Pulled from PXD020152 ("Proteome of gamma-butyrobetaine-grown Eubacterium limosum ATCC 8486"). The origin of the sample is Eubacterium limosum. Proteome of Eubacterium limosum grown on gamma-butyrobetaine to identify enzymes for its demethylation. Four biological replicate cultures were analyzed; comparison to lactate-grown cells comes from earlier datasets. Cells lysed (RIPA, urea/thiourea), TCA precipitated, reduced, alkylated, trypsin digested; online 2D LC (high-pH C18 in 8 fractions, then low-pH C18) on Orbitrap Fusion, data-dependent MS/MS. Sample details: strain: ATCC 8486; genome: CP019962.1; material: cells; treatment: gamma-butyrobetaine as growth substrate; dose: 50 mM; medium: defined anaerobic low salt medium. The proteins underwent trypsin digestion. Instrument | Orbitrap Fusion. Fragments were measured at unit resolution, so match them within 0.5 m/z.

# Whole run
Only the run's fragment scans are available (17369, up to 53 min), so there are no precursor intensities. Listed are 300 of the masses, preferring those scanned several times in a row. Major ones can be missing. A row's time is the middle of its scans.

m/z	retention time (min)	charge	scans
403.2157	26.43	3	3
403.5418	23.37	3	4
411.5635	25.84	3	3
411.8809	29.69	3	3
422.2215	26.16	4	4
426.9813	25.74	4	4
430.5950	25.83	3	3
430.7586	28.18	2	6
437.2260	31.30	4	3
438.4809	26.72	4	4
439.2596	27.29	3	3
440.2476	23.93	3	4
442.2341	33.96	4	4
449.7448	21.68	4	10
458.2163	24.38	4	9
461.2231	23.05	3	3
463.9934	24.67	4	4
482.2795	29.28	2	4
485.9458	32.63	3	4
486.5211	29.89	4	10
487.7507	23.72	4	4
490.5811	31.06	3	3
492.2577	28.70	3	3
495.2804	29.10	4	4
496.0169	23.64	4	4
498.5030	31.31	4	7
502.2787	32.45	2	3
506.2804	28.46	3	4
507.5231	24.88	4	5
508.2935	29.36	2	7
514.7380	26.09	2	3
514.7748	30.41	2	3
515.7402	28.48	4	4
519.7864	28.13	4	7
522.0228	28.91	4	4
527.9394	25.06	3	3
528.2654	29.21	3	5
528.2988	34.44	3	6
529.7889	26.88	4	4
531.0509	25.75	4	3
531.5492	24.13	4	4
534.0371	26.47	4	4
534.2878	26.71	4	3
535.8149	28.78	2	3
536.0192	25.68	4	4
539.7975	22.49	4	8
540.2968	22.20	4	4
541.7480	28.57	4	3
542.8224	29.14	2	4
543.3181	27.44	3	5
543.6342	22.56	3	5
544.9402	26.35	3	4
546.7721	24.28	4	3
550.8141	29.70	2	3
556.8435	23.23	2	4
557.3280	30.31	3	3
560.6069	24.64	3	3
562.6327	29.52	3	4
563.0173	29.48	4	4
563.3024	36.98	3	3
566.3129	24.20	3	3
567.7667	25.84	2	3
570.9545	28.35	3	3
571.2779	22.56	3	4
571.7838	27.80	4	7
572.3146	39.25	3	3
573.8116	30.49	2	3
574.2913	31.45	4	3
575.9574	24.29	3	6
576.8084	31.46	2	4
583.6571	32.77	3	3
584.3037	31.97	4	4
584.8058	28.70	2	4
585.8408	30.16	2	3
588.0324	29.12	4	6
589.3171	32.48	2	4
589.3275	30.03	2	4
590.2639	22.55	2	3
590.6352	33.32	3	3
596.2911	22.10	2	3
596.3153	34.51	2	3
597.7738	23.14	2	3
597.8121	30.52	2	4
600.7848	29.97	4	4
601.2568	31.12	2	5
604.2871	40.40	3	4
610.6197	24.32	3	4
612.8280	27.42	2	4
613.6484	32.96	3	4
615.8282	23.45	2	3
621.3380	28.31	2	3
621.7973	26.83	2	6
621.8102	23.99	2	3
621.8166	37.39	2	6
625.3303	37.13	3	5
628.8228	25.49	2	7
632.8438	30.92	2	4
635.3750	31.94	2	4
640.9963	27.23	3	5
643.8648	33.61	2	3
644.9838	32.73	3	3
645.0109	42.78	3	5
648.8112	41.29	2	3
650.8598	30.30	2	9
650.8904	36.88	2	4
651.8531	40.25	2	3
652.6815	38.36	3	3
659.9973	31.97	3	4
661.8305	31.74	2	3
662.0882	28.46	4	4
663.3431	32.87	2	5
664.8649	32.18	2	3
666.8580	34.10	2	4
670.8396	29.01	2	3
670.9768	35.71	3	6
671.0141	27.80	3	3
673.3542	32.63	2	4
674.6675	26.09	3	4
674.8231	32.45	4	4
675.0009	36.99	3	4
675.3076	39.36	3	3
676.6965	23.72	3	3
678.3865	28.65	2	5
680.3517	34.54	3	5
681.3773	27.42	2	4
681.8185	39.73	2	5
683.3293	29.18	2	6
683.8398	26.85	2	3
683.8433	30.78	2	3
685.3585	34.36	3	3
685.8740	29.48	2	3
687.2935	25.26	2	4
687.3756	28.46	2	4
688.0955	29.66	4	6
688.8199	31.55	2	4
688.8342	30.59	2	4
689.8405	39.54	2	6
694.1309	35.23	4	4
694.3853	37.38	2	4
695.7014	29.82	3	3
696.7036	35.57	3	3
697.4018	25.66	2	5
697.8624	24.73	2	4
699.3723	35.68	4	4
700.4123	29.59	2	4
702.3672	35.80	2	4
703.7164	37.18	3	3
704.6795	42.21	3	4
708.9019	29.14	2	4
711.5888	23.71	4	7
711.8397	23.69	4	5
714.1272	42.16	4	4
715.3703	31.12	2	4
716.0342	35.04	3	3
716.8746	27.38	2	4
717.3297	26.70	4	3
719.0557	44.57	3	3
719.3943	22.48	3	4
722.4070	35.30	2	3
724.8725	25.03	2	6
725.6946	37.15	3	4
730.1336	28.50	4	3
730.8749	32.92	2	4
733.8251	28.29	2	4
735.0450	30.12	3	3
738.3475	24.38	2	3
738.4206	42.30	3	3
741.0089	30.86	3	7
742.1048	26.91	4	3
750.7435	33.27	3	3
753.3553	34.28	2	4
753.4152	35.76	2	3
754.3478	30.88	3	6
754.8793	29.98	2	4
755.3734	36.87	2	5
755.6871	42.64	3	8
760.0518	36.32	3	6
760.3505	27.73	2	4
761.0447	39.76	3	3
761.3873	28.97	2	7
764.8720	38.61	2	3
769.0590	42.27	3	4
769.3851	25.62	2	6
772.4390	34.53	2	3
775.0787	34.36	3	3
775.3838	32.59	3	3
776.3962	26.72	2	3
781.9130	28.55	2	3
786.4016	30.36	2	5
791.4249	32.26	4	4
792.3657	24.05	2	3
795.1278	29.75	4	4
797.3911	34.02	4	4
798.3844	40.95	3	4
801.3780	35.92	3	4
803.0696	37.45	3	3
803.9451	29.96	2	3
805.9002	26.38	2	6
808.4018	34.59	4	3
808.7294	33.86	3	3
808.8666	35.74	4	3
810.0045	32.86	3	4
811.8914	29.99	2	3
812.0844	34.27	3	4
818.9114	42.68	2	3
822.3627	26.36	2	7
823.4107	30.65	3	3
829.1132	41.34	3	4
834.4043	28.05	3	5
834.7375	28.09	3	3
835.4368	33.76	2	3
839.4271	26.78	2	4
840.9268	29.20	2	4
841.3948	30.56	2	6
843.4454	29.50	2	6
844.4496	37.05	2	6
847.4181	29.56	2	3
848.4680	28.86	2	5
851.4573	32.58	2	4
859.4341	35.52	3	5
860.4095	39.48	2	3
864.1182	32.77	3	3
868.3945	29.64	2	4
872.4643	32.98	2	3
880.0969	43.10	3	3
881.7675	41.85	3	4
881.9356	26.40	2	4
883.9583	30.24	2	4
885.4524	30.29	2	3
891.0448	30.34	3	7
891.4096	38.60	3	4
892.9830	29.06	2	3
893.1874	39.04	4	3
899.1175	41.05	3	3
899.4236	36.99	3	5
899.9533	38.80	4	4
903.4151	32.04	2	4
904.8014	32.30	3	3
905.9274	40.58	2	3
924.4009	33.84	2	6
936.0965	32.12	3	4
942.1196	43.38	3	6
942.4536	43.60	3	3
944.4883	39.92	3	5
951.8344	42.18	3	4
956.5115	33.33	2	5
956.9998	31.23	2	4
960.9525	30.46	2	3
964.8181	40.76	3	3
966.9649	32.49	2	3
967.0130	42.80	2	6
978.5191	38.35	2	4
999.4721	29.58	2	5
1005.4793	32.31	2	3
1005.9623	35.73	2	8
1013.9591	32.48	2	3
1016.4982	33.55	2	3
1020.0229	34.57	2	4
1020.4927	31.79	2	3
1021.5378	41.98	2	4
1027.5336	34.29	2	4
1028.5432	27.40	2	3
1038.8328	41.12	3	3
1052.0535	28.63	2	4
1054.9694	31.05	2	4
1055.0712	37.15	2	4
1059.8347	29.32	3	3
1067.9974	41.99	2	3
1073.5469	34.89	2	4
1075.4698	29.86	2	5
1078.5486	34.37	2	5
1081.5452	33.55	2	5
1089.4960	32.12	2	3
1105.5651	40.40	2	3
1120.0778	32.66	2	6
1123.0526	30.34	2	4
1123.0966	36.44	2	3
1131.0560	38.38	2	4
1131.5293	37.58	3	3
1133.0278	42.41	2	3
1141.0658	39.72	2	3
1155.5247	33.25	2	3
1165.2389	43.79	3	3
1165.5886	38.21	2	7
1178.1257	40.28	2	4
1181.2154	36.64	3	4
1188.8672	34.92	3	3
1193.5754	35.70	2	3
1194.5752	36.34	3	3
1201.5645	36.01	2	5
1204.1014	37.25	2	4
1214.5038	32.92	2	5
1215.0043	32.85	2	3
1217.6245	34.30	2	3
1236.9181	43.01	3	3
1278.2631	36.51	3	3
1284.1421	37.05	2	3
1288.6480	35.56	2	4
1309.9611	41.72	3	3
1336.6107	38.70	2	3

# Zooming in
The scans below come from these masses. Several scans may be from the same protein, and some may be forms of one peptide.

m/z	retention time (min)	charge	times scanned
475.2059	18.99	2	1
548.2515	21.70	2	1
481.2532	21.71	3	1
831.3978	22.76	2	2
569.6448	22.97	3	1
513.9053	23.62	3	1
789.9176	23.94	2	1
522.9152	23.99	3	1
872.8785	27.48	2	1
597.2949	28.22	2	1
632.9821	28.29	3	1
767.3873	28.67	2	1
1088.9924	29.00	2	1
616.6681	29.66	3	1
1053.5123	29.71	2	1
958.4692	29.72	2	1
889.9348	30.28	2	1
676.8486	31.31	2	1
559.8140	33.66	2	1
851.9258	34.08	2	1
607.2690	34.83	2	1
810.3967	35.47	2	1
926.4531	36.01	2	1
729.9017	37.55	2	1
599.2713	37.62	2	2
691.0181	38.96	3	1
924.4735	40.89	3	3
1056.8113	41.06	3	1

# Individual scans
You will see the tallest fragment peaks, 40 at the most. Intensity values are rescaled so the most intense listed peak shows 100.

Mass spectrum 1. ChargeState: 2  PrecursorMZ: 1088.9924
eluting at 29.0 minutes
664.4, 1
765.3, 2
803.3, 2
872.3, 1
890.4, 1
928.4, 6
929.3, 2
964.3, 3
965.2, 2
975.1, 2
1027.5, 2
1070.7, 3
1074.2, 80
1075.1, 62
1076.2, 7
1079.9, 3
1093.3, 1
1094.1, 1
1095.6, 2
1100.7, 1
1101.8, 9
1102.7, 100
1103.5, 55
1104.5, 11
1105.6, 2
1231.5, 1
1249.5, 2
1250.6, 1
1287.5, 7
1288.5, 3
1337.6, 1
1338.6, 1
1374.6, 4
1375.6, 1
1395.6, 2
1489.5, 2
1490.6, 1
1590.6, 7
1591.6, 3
Peak annotations: y(7) = 765.3, b(8) = 803.3, b(9) = 890.4, y(8) = 928.4, y(8) M+1 = 929.3, y(18)(2+) = 975.1, y(9) = 1027.5, precursor-H2O(2+) = 1079.9, b(12)-H2O = 1231.5, b(12) = 1249.5, b(12) M+1 = 1250.6, y(11) = 1287.5, y(11) M+1 = 1288.5, y(12) = 1374.6, y(12) M+1 = 1375.6, y(13) = 1489.5, y(13) M+1 = 1490.6, y(14) = 1590.6, y(14) M+1 = 1591.6
Likeliest peptide: IDSTGITDSPYVYTDEDGTK
Conf.: highly likely
From: Uncharacterized protein (B2M23_00660, A0AAC9QR19)

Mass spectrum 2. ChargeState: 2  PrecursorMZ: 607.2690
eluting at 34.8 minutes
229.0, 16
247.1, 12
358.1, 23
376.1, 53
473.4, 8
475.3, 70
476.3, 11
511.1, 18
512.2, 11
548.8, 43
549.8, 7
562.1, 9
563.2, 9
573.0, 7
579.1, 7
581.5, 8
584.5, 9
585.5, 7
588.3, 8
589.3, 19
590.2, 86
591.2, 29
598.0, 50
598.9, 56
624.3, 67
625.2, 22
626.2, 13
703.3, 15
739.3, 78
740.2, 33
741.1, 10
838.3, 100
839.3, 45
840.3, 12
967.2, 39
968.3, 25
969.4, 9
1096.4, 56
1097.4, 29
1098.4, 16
Peak annotations: y(2)-H2O = 229.0, y(2) = 247.1, y(3)-H2O = 358.1, y(3) = 376.1, y(4) = 475.3, y(4) M+1 = 476.3, b(4) = 511.1, y(5) = 590.2, y(5) M+1 = 591.2, precursor-H2O(2+) = 598.0, b(5) = 624.3, b(5) M+1 = 625.2, y(6) = 703.3, b(6) = 739.3, b(6) M+1 = 740.2, b(7) = 838.3, b(7) M+1 = 839.3, b(8) = 967.2, b(8) M+1 = 968.3, b(9) = 1096.4, b(9) M+1 = 1097.4
Likeliest peptide: TDFM[Oxidation]LDVEEV
Conf.: almost certain
From: Large ribosomal subunit protein uL30 (rpmD, A0A0U3FNC3)

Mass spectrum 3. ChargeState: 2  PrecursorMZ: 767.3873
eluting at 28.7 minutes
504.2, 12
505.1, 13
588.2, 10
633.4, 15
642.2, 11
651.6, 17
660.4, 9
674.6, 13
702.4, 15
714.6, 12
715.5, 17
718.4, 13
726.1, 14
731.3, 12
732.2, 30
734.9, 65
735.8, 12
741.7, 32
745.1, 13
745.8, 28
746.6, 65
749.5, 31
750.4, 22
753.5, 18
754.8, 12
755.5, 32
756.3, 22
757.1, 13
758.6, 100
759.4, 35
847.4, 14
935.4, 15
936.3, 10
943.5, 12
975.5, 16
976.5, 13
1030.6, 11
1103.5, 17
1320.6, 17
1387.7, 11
Peak annotations: y(4) = 504.2, y(5) = 633.4, y(12)(2+) = 660.4, y(6) = 746.6, precursor-H2O(2+) = 758.6, y(7) = 847.4, y(8) = 975.5, b(10) = 1030.6, y(10) = 1103.5, b(13) = 1387.7
Likeliest peptide: ITDTGAQTLEDEIK
Conf.: almost certain
From: YhgE/Pip domain-containing protein (B2M23_17245, A0AAC9QWN9)

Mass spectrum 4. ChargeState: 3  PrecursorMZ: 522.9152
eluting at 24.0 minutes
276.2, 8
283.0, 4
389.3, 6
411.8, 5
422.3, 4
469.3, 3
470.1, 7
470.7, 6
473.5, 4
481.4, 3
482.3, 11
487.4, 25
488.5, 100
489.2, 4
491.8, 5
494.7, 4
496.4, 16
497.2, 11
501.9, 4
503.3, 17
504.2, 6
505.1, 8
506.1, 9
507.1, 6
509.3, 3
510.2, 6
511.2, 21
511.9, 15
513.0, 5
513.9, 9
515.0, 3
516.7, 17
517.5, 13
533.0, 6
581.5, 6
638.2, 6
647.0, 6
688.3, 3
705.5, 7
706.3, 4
Peak annotations: y(2) = 276.2, y(3) = 389.3, b(7)(2+) = 411.8, b(9)-H2O(2+) = 488.5, y(4) = 503.3, y(4) M+1 = 504.2
Likeliest peptide: ASHFTYDGNANITR
Conf.: almost certain
From: Uncharacterized protein (B2M23_00660, A0AAC9QR19)

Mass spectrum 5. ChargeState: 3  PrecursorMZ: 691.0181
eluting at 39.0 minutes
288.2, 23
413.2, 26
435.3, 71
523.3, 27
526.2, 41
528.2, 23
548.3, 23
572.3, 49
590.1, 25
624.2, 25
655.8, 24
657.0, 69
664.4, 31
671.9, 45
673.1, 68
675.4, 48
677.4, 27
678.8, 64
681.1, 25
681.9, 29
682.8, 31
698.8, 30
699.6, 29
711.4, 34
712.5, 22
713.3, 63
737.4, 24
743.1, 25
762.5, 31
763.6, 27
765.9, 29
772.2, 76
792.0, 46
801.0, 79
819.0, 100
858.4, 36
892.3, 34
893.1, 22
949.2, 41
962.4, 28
Peak annotations: y(2) = 288.2, y(3) = 435.3, b(5) = 528.2, y(4) = 548.3, b(13)-H2O(2+) = 671.9, b(6) = 675.4, b(13)(2+) = 681.1, y(12)(2+) = 698.8, y(5) = 711.4, b(14)(2+) = 762.5, y(13)(2+) or b(7) = 772.2, y(14)(2+) = 801.0, b(15)(2+) = 819.0, b(16)(2+) = 892.3, b(17)(2+) = 949.2
Likeliest peptide: EIEVGFPAASETEYIFLR
Conf.: highly likely
From: 2-isopropylmalate synthase (leuA, A0AAC9QT71)

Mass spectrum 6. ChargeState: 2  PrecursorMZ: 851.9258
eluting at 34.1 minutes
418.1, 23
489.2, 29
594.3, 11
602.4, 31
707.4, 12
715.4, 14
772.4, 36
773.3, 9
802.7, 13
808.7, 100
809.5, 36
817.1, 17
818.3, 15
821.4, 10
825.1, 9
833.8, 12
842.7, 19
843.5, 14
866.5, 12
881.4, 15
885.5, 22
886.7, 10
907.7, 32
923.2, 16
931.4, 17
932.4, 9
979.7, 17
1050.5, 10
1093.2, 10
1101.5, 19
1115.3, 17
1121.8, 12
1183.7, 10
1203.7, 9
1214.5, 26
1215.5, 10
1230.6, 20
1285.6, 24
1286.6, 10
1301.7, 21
Peak annotations: y(4) = 418.1, y(5) = 489.2, y(6) = 602.4, y(7) = 715.4, y(8) = 772.4, y(8) M+1 = 773.3, y(9) = 885.5, y(9) M+1 = 886.7, b(9) = 931.4, b(9) M+1 = 932.4, b(11) = 1101.5, b(12) = 1214.5, b(12) M+1 = 1215.5, y(12) = 1230.6, b(13) = 1285.6, b(13) M+1 = 1286.6, y(13) = 1301.7
Likeliest peptide: GC[Carbamidomethyl]AIADTELGLLAGADR
Conf.: almost certain
From: 2-isopropylmalate synthase (leuA, A0AAC9QT71)

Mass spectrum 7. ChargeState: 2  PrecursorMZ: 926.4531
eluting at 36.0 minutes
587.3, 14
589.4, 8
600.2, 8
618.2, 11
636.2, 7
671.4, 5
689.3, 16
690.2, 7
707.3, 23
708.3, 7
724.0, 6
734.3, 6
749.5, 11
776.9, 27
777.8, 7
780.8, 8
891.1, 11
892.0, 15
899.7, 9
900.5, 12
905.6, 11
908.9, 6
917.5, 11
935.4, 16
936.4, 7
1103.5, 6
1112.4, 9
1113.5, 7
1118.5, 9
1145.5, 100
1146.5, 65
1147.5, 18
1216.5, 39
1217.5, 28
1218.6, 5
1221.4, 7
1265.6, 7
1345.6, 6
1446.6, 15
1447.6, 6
Peak annotations: y(5) = 589.4, b(5)-H2O = 618.2, b(5) = 636.2, b(6)-H2O = 689.3, b(6)-H2O M+1 = 690.2, b(6) = 707.3, b(6) M+1 = 708.3, y(12)(2+) = 724.0, y(6) = 749.5, y(7) = 935.4, y(7) M+1 = 936.4, b(9) = 1103.5, y(9) = 1145.5, y(9) M+1 = 1146.5, y(10) = 1216.5, y(10) M+1 = 1217.5, y(11) = 1345.6, y(12) = 1446.6, y(12) M+1 = 1447.6
Likeliest peptide: EYITEAPIWC[Carbamidomethyl]SVDLR
Conf.: almost certain
From: 2-isopropylmalate synthase (leuA, A0AAC9QT71)

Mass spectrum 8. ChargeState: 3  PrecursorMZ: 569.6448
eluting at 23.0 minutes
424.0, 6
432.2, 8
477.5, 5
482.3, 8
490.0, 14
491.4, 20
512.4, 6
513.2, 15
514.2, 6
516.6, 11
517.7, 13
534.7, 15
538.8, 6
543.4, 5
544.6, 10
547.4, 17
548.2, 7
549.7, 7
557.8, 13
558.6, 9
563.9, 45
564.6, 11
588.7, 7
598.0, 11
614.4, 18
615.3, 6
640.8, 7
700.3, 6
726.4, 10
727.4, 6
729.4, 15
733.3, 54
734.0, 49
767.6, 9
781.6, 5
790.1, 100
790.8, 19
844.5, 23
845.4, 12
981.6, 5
Peak annotations: b(8)(2+) = 432.2, y(8)-H2O(2+) = 482.3, b(9)(2+) = 490.0, y(8)(2+) = 491.4, y(4) = 513.2, y(4) M+1 = 514.2, b(10)(2+) = 547.4, precursor-H2O(3+) = 563.9, b(11)(2+) = 598.0, y(5) = 614.4, y(5) M+1 = 615.3, y(11)(2+) = 640.8, b(7) = 726.4, b(7) M+1 = 727.4, y(6) = 729.4, y(13)(2+) = 733.3, y(14)(2+) = 790.1, y(7) = 844.5, y(7) M+1 = 845.4, y(8) = 981.6
Likeliest peptide: KIGQTVVHDDTPQIR
Conf.: almost certain
From: Large ribosomal subunit protein uL30 (rpmD, A0A0U3FNC3)

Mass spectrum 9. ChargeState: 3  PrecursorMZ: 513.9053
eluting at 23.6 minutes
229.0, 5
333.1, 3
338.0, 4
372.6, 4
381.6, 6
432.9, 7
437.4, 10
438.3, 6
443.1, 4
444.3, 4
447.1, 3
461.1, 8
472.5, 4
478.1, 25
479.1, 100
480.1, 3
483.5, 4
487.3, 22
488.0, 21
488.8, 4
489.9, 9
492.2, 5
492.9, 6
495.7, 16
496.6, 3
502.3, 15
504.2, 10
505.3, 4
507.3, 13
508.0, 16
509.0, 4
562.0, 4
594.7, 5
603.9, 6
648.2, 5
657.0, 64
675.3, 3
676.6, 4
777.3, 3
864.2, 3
Peak annotations: y(3) = 333.1, y(8)(2+) = 432.9, b(7)-H2O(2+) = 437.4, y(4) = 447.1, b(8)(2+) = 489.9, precursor-H2O(3+) = 508.0, b(10)(2+) = 603.9, y(6) = 648.2, b(5) = 675.3, y(7) = 777.3
Likeliest peptide: HFYNLSESNNASR with an M+1 precursor
Conf.: almost certain
From: Uncharacterized protein (B2M23_00660, A0AAC9QR19)

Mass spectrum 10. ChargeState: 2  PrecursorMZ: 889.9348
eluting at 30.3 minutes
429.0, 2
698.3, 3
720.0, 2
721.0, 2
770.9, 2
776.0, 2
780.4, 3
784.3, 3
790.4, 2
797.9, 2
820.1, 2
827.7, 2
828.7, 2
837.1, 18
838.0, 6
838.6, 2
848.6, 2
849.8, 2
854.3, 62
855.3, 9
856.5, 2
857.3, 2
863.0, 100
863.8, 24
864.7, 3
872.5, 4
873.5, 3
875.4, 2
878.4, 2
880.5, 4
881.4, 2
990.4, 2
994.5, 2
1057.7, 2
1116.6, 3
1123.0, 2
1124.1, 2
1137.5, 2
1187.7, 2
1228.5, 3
Peak annotations: b(11) = 990.4, y(11) = 1116.6
Likeliest peptide: STANSMAGAAQDVDILSK
Conf.: about even
From: Uncharacterized protein (B2M23_00660, A0AAC9QR19), if the peptide is right

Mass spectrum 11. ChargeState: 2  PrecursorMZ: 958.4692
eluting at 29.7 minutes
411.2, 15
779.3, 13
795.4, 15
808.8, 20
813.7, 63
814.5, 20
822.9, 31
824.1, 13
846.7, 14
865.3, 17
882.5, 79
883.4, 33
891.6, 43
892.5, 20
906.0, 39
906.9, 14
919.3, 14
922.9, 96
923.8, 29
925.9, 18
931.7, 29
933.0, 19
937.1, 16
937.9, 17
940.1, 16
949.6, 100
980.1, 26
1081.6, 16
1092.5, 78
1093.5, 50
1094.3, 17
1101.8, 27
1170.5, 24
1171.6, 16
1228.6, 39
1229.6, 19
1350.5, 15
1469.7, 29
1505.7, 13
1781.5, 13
Peak annotations: y(3) = 411.2, y(7) = 795.4, y(15)(2+) = 808.8, b(9)-NH3 = 919.3, precursor-H2O(2+) = 949.6, y(10) = 1081.6, y(14) = 1469.7, b(15) = 1505.7
Likeliest peptide: VAEFN[Deamidated]GSETGQSIAITYK
Conf.: highly likely
From: Uncharacterized protein (B2M23_00660, A0AAC9QR19)

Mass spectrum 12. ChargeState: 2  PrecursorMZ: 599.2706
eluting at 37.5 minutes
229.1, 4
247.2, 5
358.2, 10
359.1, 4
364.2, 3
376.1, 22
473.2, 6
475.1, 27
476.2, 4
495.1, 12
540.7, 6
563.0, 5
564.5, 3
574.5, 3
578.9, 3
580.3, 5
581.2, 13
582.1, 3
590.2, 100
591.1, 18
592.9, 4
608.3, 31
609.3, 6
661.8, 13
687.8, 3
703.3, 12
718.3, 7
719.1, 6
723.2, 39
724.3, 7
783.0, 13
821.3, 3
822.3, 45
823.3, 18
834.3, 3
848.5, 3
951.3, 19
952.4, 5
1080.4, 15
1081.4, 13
Compared with scan 2, the neutral mass is about 16.00 Da lighter. The peaks in common include that scan's y(2), y(3), y(4) and y(6). Moved by the same mass: that scan's b(4) to 495.1, b(5) to 608.3, b(6) to 723.2, b(7) to 822.3, b(8) to 951.3.
Peak annotations: y(2)-H2O = 229.1, y(2) = 247.2, b(3) = 364.2, y(3) = 376.1, y(4) = 475.1, y(4) M+1 = 476.2, b(4) = 495.1, a(5) = 580.3, b(5) = 608.3, b(5) M+1 = 609.3, y(6) = 703.3, b(6) = 723.2, b(6) M+1 = 724.3, b(7) = 822.3, b(7) M+1 = 823.3, y(7) = 834.3, b(8) = 951.3, b(8) M+1 = 952.4, b(9) = 1080.4, b(9) M+1 = 1081.4
Likeliest peptide: TDFMLDVEEV
Conf.: almost certain
From: Large ribosomal subunit protein uL30 (rpmD, A0A0U3FNC3)

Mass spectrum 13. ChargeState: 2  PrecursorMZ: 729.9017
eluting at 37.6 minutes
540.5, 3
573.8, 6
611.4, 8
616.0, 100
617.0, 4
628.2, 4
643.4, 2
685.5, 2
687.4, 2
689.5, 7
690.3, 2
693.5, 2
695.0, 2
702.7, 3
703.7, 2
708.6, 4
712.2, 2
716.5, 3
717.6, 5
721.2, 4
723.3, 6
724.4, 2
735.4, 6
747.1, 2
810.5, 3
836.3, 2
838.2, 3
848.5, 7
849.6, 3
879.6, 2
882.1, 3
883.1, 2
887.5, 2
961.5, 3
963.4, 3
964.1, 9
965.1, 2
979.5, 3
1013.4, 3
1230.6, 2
Peak annotations: b(6) = 611.4, y(11)(2+) = 616.0, y(6) = 735.4, y(7) = 848.5, y(7) M+1 = 849.6, b(8) = 887.5, y(8) = 961.5, y(11) = 1230.6
Likeliest peptide: LDPGDIIYNAVLR
Conf.: highly likely
From: Uncharacterized protein (B2M23_00660, A0AAC9QR19)

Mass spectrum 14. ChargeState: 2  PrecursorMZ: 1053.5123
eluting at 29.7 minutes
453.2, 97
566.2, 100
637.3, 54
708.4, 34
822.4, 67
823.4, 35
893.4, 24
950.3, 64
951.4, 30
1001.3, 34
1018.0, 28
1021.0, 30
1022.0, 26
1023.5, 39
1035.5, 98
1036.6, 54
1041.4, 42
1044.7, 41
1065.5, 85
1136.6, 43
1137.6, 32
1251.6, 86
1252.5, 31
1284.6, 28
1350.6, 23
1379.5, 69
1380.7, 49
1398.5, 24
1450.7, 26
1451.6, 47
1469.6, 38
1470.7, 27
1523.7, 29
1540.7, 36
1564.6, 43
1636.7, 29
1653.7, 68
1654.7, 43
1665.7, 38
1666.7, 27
Peak annotations: y(3) = 453.2, y(4) = 566.2, y(5) = 637.3, y(6) = 708.4, y(7) = 822.4, y(7) M+1 = 823.4, y(8) = 893.4, y(9) = 950.3, y(9) M+1 = 951.4, b(10) = 1041.4, precursor-H2O(2+) = 1044.7, y(10) = 1065.5, y(11) = 1136.6, y(11) M+1 = 1137.6, y(12) = 1251.6, y(12) M+1 = 1252.5, b(13) = 1284.6, y(13) = 1379.5, y(13) M+1 = 1380.7, b(14) = 1398.5, y(14) = 1450.7, b(15)-H2O = 1451.6, b(15) = 1469.6, b(15) M+1 = 1470.7, b(16)-NH3 = 1523.7, b(16) = 1540.7, y(15) = 1564.6, b(17)-NH3 = 1636.7, b(17) = 1653.7, b(17) M+1 = 1654.7, y(16) = 1665.7, y(16) M+1 = 1666.7
Likeliest peptide: VLDITNAQDADGANAAIYDR
Conf.: almost certain
From: Uncharacterized protein (B2M23_00660, A0AAC9QR19)

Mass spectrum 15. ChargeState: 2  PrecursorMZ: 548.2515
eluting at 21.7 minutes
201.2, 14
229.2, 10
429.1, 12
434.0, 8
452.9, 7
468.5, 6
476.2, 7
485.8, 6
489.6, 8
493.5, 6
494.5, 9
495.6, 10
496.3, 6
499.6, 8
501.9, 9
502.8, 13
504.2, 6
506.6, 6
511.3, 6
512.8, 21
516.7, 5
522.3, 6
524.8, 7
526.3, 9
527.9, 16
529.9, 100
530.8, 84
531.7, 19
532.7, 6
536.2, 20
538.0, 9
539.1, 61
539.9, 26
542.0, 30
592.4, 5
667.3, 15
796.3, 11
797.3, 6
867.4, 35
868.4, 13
Peak annotations: a(2) = 201.2, b(2) = 229.2, b(4) = 429.1, y(4) = 504.2, precursor-H2O(2+) = 539.1, b(5) = 592.4, y(5) = 667.3, y(6) = 796.3, y(6) M+1 = 797.3, y(7) = 867.4, y(7) M+1 = 868.4
Likeliest peptide: DIAEYNNEK
Conf.: almost certain
From: Uncharacterized protein (B2M23_00660, A0AAC9QR19)

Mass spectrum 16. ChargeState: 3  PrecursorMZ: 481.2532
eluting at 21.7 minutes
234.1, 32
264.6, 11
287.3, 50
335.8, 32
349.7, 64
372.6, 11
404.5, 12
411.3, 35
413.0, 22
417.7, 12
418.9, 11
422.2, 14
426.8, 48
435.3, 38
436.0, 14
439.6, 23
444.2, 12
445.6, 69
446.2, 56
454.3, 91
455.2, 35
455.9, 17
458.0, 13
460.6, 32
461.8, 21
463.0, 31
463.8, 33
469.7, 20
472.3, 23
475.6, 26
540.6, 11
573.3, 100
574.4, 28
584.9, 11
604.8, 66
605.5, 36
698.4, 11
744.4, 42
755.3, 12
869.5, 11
Peak annotations: y(2) = 234.1, b(4)(2+) = 264.6, y(5)(2+) = 287.3, b(6)(2+) = 349.7, y(7)(2+) = 372.6, y(8)(2+) = 422.2, b(8)(2+) = 435.3, y(9)(2+) = 458.0, b(10)(2+) = 540.6, y(5) = 573.3, y(5) M+1 = 574.4, b(11)(2+) = 604.8, b(6) = 698.4, y(7) = 744.4, b(7) = 755.3, b(8) = 869.5
Likeliest peptide: FKHDAVGNPIESK
Conf.: almost certain
From: Uncharacterized protein (B2M23_00660, A0AAC9QR19)

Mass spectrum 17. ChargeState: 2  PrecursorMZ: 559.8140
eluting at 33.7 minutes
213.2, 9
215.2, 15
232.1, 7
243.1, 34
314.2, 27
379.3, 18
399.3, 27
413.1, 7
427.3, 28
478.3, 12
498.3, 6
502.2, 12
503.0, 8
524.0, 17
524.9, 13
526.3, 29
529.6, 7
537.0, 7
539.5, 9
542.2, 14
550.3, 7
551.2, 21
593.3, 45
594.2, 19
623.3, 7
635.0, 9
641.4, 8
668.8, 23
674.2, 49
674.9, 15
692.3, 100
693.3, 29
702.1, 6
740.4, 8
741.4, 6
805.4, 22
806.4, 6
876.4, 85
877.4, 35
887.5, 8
Peak annotations: a(2) = 215.2, y(2) = 232.1, b(2) = 243.1, b(3) = 314.2, y(3) = 379.3, a(4) = 399.3, b(4) = 427.3, y(4) = 478.3, a(5) = 498.3, b(5) = 526.3, y(5) = 593.3, y(5) M+1 = 594.2, b(6)-H2O = 623.3, b(6) = 641.4, y(6) = 692.3, y(6) M+1 = 693.3, b(7) = 740.4, y(7) = 805.4, y(7) M+1 = 806.4, y(8) = 876.4, y(8) M+1 = 877.4, b(8) = 887.5
Likeliest peptide: LEAIVDVFGR
Conf.: almost certain
From: Uncharacterized protein (B2M23_00660, A0AAC9QR19)

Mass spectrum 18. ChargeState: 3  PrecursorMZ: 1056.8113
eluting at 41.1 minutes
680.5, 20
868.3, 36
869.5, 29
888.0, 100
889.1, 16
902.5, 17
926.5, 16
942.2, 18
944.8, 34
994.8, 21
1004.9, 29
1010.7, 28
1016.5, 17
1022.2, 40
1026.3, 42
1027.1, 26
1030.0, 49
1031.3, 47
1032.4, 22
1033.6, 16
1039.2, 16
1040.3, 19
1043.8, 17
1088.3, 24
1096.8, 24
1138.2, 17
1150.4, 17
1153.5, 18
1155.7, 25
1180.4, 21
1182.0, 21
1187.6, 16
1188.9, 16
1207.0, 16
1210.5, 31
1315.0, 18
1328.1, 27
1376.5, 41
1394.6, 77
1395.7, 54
Peak annotations: y(7) = 868.3, y(15)(2+) = 888.0, b(17)(2+) = 942.2, y(16)(2+) = 944.8, y(17)(2+) = 994.8, y(8) = 1031.3, y(8) M+1 = 1032.4, y(9) = 1088.3, y(19)(2+) = 1096.8, b(11) = 1180.4, y(10) = 1187.6, y(23)(2+) = 1328.1, b(25)(2+) or b(13)-H2O = 1376.5, b(13) = 1394.6, b(13) M+1 = 1395.7
Likeliest peptide: VADVEPDYSGFTIPDEFVVGYGMDFDQR
Conf.: highly likely
From: Hypoxanthine phosphoribosyltransferase (B2M23_07550, A0AAC9QTH7)

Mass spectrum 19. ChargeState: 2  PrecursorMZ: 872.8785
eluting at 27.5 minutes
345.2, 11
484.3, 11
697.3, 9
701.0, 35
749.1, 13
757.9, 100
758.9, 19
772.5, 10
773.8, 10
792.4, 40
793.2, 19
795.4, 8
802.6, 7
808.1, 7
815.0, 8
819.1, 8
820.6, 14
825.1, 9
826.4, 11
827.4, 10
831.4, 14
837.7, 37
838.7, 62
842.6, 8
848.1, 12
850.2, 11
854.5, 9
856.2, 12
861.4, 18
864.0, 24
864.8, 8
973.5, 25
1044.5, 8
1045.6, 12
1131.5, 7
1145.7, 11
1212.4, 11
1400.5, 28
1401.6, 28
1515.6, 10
Peak annotations: b(3) = 345.2, y(6) = 697.3, y(13)(2+) = 701.0, y(14)-H2O(2+) = 749.1, y(14)(2+) = 757.9, b(8) = 772.5, y(7) = 826.4, precursor-H2O(2+) = 864.0, y(8) = 973.5, y(9) = 1044.5, y(10) = 1131.5, y(13) = 1400.5, y(13) M+1 = 1401.6
Likeliest peptide: MVNPDGSAFEYANDSK
Conf.: highly likely
From: Uncharacterized protein (B2M23_00660, A0AAC9QR19)

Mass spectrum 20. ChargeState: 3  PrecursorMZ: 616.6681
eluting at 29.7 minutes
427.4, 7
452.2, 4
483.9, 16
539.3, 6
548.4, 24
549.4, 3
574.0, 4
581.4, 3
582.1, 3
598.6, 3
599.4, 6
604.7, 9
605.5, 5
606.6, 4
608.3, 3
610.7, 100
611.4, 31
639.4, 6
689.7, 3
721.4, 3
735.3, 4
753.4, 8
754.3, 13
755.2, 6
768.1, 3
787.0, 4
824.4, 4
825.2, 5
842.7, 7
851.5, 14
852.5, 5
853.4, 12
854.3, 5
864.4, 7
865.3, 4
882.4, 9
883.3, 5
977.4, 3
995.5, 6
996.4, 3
Peak annotations: none made
Likeliest peptide: unidentified

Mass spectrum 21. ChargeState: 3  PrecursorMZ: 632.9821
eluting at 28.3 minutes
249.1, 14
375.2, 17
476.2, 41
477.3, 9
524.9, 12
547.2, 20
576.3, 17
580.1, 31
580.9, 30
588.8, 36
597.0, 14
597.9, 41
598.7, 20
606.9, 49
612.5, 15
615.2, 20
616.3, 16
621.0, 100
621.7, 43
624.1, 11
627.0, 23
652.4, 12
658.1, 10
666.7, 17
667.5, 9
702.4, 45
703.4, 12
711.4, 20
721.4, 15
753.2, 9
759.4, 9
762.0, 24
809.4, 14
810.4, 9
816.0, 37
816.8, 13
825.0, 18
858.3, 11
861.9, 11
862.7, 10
Peak annotations: b(2) = 249.1, y(3) = 375.2, y(4) = 476.2, b(9)(2+) = 524.9, y(5) = 547.2, b(5) = 576.3, b(11)(2+) = 588.8, y(12)(2+) = 597.0, precursor-H2O(3+) = 627.0, y(13)-H2O(2+) = 652.4, b(13)-H2O(2+) = 666.7, y(7) = 721.4, y(15)-H2O(2+) = 759.4, b(15)(2+) = 762.0, b(16)-H2O(2+) = 809.4, y(16)(2+) = 825.0, b(17)(2+) = 861.9
Likeliest peptide: TFIDVENQTGASSATISR
Conf.: highly likely
From: DNA-binding transcriptional regulator (B2M23_13145, A0A0U3EE56)

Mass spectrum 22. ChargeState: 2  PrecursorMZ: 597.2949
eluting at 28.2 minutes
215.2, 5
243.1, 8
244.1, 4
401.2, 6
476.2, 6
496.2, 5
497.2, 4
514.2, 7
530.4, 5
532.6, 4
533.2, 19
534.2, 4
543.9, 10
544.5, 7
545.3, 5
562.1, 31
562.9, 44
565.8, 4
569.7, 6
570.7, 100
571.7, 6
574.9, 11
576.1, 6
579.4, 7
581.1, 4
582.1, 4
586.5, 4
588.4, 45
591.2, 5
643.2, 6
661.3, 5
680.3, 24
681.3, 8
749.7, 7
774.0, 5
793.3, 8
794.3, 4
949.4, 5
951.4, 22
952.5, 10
Peak annotations: a(2) = 215.2, b(2) = 243.1, b(4) = 401.2, b(5)-H2O = 496.2, b(5) = 514.2, y(5) = 533.2, y(5) M+1 = 534.2, precursor-H2O(2+) = 588.4, b(6)-H2O = 643.2, b(6) = 661.3, y(6) = 680.3, y(6) M+1 = 681.3, y(7) = 793.3, y(7) M+1 = 794.3, y(9) = 951.4, y(9) M+1 = 952.5
Likeliest peptide: IEGTLFGN[Deamidated]GER
Conf.: highly likely
From: 2-isopropylmalate synthase (leuA, A0AAC9QT71)

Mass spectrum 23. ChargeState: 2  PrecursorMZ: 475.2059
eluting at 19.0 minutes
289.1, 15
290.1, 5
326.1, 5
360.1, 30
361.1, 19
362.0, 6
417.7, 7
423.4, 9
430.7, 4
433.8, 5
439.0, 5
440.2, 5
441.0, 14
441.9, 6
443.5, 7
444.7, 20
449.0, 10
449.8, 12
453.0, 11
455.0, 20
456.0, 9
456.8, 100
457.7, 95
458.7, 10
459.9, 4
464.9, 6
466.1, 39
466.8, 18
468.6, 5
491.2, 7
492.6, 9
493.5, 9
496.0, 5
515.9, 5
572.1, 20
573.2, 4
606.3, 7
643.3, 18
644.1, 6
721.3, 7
Peak annotations: y(2) = 289.1, b(3)-H2O = 326.1, y(3) = 360.1, precursor-H2O(2+) = 466.1, y(4) = 491.2, b(5)-H2O = 572.1, b(5)-H2O M+1 = 573.2, y(5) = 606.3, b(6)-H2O = 643.3, b(6)-H2O M+1 = 644.1, y(6) = 721.3
Likeliest peptide: EVDDMANR
Conf.: highly likely
From: DNA-binding transcriptional regulator (B2M23_13145, A0A0U3EE56)

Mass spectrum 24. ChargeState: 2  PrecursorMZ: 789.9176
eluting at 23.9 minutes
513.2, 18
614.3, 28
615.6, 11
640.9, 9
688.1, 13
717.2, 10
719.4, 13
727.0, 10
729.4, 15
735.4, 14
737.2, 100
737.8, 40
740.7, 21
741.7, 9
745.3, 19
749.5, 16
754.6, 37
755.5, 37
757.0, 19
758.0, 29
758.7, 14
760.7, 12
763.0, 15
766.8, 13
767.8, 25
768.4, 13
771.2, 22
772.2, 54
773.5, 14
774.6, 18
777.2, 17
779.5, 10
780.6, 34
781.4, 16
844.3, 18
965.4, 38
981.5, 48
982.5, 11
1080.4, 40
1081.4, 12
Compared with scan 8, this peptide measures about 128.09 Da lighter. Shared peaks include scan 8's y(4), y(5), y(6), y(7), y(8) and y(11)(2+).
Peak annotations: y(4) = 513.2, y(5) = 614.3, y(11)(2+) = 640.9, y(6) = 729.4, b(7) = 735.4, precursor-H2O(2+) = 780.6, y(7) = 844.3, b(9) = 965.4, y(8) = 981.5, y(8) M+1 = 982.5, y(9) = 1080.4, y(9) M+1 = 1081.4
Likeliest peptide: IGQTVVHDDTPQIR
Conf.: almost certain
From: Large ribosomal subunit protein uL30 (rpmD, A0A0U3FNC3)

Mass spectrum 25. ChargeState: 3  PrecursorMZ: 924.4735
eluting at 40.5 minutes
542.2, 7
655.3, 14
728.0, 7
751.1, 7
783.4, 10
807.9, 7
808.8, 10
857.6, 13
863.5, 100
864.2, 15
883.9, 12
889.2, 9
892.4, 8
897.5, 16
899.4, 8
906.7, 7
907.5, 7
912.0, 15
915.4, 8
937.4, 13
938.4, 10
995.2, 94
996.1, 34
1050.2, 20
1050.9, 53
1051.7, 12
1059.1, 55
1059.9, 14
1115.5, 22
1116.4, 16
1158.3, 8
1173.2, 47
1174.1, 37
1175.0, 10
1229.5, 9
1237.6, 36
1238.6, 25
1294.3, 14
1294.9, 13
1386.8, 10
Peak annotations: none made
Likeliest peptide: no reliable match

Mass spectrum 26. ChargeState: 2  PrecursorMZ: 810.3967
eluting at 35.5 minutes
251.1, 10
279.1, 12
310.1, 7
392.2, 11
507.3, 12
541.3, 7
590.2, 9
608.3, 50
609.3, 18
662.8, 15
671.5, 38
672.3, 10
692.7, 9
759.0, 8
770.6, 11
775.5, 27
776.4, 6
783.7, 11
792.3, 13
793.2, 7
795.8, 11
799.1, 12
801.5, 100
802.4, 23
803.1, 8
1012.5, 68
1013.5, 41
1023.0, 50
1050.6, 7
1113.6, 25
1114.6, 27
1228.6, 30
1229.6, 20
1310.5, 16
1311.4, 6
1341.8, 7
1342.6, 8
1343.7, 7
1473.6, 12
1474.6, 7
Peak annotations: a(2) = 251.1, b(2) = 279.1, y(2) = 310.1, b(3) = 392.2, b(4) = 507.3, b(5)-H2O = 590.2, b(5) = 608.3, b(5) M+1 = 609.3, y(11)(2+) = 671.5, precursor-H2O(2+) = 801.5, y(8) = 1012.5, y(8) M+1 = 1013.5, y(9) = 1113.6, y(10) = 1228.6, y(10) M+1 = 1229.6, b(11) = 1310.5, b(11) M+1 = 1311.4, y(11) = 1341.8, b(12) = 1473.6, b(12) M+1 = 1474.6
Likeliest peptide: DYLDTPYTDLIYK
Conf.: almost certain
From: 2-isopropylmalate synthase (leuA, A0AAC9QT71)

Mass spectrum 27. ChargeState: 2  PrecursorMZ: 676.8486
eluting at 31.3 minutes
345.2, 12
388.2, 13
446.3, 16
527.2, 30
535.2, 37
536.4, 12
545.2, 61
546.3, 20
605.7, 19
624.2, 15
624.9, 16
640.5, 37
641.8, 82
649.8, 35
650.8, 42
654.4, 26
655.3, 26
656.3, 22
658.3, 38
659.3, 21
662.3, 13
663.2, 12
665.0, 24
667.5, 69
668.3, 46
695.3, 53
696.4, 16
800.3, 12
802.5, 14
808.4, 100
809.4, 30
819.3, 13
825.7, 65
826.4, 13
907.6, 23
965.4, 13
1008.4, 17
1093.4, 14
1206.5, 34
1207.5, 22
Peak annotations: b(4) = 345.2, y(3) = 388.2, b(5) = 446.3, b(6)-H2O = 527.2, y(4) = 535.2, y(4) M+1 = 536.4, b(6) = 545.2, b(6) M+1 = 546.3, y(10)(2+) = 605.7, y(11)(2+) = 641.8, b(7) = 658.3, b(7) M+1 = 659.3, precursor-H2O(2+) = 667.5, y(5) = 695.3, y(5) M+1 = 696.4, b(8)-H2O = 800.3, y(6) = 808.4, y(6) M+1 = 809.4, y(7) = 907.6, b(9) = 965.4, y(8) = 1008.4, b(10) = 1093.4, b(11) = 1206.5, b(11) M+1 = 1207.5
Likeliest peptide: AASDTVLC[Carbamidomethyl]FQIK
Conf.: almost certain
From: Uncharacterized protein (B2M23_00660, A0AAC9QR19)

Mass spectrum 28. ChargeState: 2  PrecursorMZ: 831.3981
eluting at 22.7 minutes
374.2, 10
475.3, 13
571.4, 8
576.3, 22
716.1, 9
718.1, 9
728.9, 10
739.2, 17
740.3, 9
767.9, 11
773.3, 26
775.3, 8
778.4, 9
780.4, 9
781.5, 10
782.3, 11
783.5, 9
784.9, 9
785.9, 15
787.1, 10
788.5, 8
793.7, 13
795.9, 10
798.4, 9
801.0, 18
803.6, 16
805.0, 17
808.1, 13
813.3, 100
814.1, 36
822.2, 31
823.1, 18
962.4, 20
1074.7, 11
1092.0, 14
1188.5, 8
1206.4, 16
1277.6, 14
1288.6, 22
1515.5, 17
Peak annotations: y(3) = 374.2, y(4) = 475.3, b(6) = 571.4, y(5) = 576.3, y(13)(2+) = 739.2, y(14)(2+) = 795.9, precursor-H2O(2+) = 822.2, y(8) = 962.4, y(10)-H2O = 1188.5, y(10) = 1206.4, y(11) = 1277.6, b(12) = 1288.6, b(14) = 1515.5
Likeliest peptide: ALEAADEEQETTVQK
Conf.: almost certain
From: Tryptophan-rich sensory protein (B2M23_18125, A0AAC9W4H7)

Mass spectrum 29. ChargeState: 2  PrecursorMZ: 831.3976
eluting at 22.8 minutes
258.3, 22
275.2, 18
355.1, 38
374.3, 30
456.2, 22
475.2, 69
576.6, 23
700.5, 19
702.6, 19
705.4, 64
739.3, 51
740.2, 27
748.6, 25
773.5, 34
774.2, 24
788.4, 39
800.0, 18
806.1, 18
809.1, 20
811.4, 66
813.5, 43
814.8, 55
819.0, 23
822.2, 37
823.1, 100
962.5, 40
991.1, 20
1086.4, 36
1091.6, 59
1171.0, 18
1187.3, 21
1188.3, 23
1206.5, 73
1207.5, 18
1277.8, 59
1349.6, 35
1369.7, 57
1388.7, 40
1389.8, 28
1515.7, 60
The same precursor as scan 28 and at about the same time. The peaks in common include that scan's b(14), y(3), y(4), y(5), y(8), y(10), y(11) and y(13)(2+).
Peak annotations: y(2)-NH3 = 258.3, y(2) = 275.2, y(3) = 374.3, b(5) = 456.2, y(4) = 475.2, y(5) = 576.6, b(7) = 700.5, y(6) = 705.4, y(13)(2+) = 739.3, b(8)-H2O = 811.4, precursor-H2O(2+) = 822.2, y(8) = 962.5, b(10) = 1086.4, y(9) = 1091.6, b(11) = 1187.3, y(10) = 1206.5, y(10) M+1 = 1207.5, y(11) = 1277.8, b(14) = 1515.7
Likeliest peptide: ALEAADEEQETTVQK
Conf.: almost certain
From: Tryptophan-rich sensory protein (B2M23_18125, A0AAC9W4H7)

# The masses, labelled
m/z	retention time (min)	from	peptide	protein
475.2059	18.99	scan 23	EVDDMANR	DNA-binding transcriptional regulator (A0A0U3EE56)
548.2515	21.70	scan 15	DIAEYNNEK	Uncharacterized protein (A0AAC9QR19)
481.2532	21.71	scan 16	FKHDAVGNPIESK	Uncharacterized protein (A0AAC9QR19)
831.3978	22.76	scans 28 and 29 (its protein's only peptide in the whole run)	ALEAADEEQETTVQK	Tryptophan-rich sensory protein (A0AAC9W4H7) (rests on one peptide)
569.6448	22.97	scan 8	KIGQTVVHDDTPQIR	rpmD
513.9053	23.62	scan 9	HFYNLSESNNASR with an M+1 precursor	Uncharacterized protein (A0AAC9QR19)
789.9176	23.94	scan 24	IGQTVVHDDTPQIR	rpmD
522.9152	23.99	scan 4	ASHFTYDGNANITR	Uncharacterized protein (A0AAC9QR19)
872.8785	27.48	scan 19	MVNPDGSAFEYANDSK	Uncharacterized protein (A0AAC9QR19)
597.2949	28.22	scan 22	IEGTLFGN[Deamidated]GER	leuA
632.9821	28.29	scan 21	TFIDVENQTGASSATISR	DNA-binding transcriptional regulator (A0A0U3EE56)
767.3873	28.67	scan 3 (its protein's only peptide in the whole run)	ITDTGAQTLEDEIK	YhgE/Pip domain-containing protein (A0AAC9QWN9) (rests on one peptide)
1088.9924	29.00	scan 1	IDSTGITDSPYVYTDEDGTK	Uncharacterized protein (A0AAC9QR19)
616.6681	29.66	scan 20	no label	-
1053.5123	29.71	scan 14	VLDITNAQDADGANAAIYDR	Uncharacterized protein (A0AAC9QR19)
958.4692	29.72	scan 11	VAEFN[Deamidated]GSETGQSIAITYK	Uncharacterized protein (A0AAC9QR19)
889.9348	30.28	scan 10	STANSMAGAAQDVDILSK (uncertain)	Uncharacterized protein (A0AAC9QR19), if the peptide is right
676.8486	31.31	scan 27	AASDTVLC[Carbamidomethyl]FQIK	Uncharacterized protein (A0AAC9QR19)
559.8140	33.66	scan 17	LEAIVDVFGR	Uncharacterized protein (A0AAC9QR19)
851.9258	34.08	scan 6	GC[Carbamidomethyl]AIADTELGLLAGADR	leuA
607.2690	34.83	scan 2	TDFM[Oxidation]LDVEEV	rpmD
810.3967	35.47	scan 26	DYLDTPYTDLIYK	leuA
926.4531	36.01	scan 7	EYITEAPIWC[Carbamidomethyl]SVDLR	leuA
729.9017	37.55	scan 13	LDPGDIIYNAVLR	Uncharacterized protein (A0AAC9QR19)
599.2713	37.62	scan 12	TDFMLDVEEV	rpmD
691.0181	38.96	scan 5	EIEVGFPAASETEYIFLR	leuA
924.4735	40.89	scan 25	no label	-
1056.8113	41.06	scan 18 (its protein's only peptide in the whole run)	VADVEPDYSGFTIPDEFVVGYGMDFDQR	Hypoxanthine phosphoribosyltransferase (A0AAC9QTH7) (rests on one peptide)

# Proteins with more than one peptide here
- Scans 1, 4, 9, 11, 13, 14, 15, 16, 17, 19 and 27: 11 peptides of Uncharacterized protein (B2M23_00660, A0AAC9QR19). These scans cover residues 179-187, 227-238, 374-386, 561-573, 586-605, 696-705, 764-781, 1212-1241, 1257-1269 and 1343-1362 of its 2366 residues. Scan 10 may belong here too.
- Scans 2, 8, 12 and 24: 3 peptides of Large ribosomal subunit protein uL30 (rpmD, A0A0U3FNC3). These scans cover residues 31-45 and 51-60 of its 60 residues.
- Scans 5, 6, 7, 22 and 26: 5 peptides of 2-isopropylmalate synthase (leuA, A0AAC9QT71). These scans cover residues 25-39, 68-85, 249-276 and 489-501 of its 552 residues.
- Scans 21 and 23: 2 peptides of DNA-binding transcriptional regulator (B2M23_13145, A0A0U3EE56). These scans cover residues 35-42 and 54-71 of its 97 residues.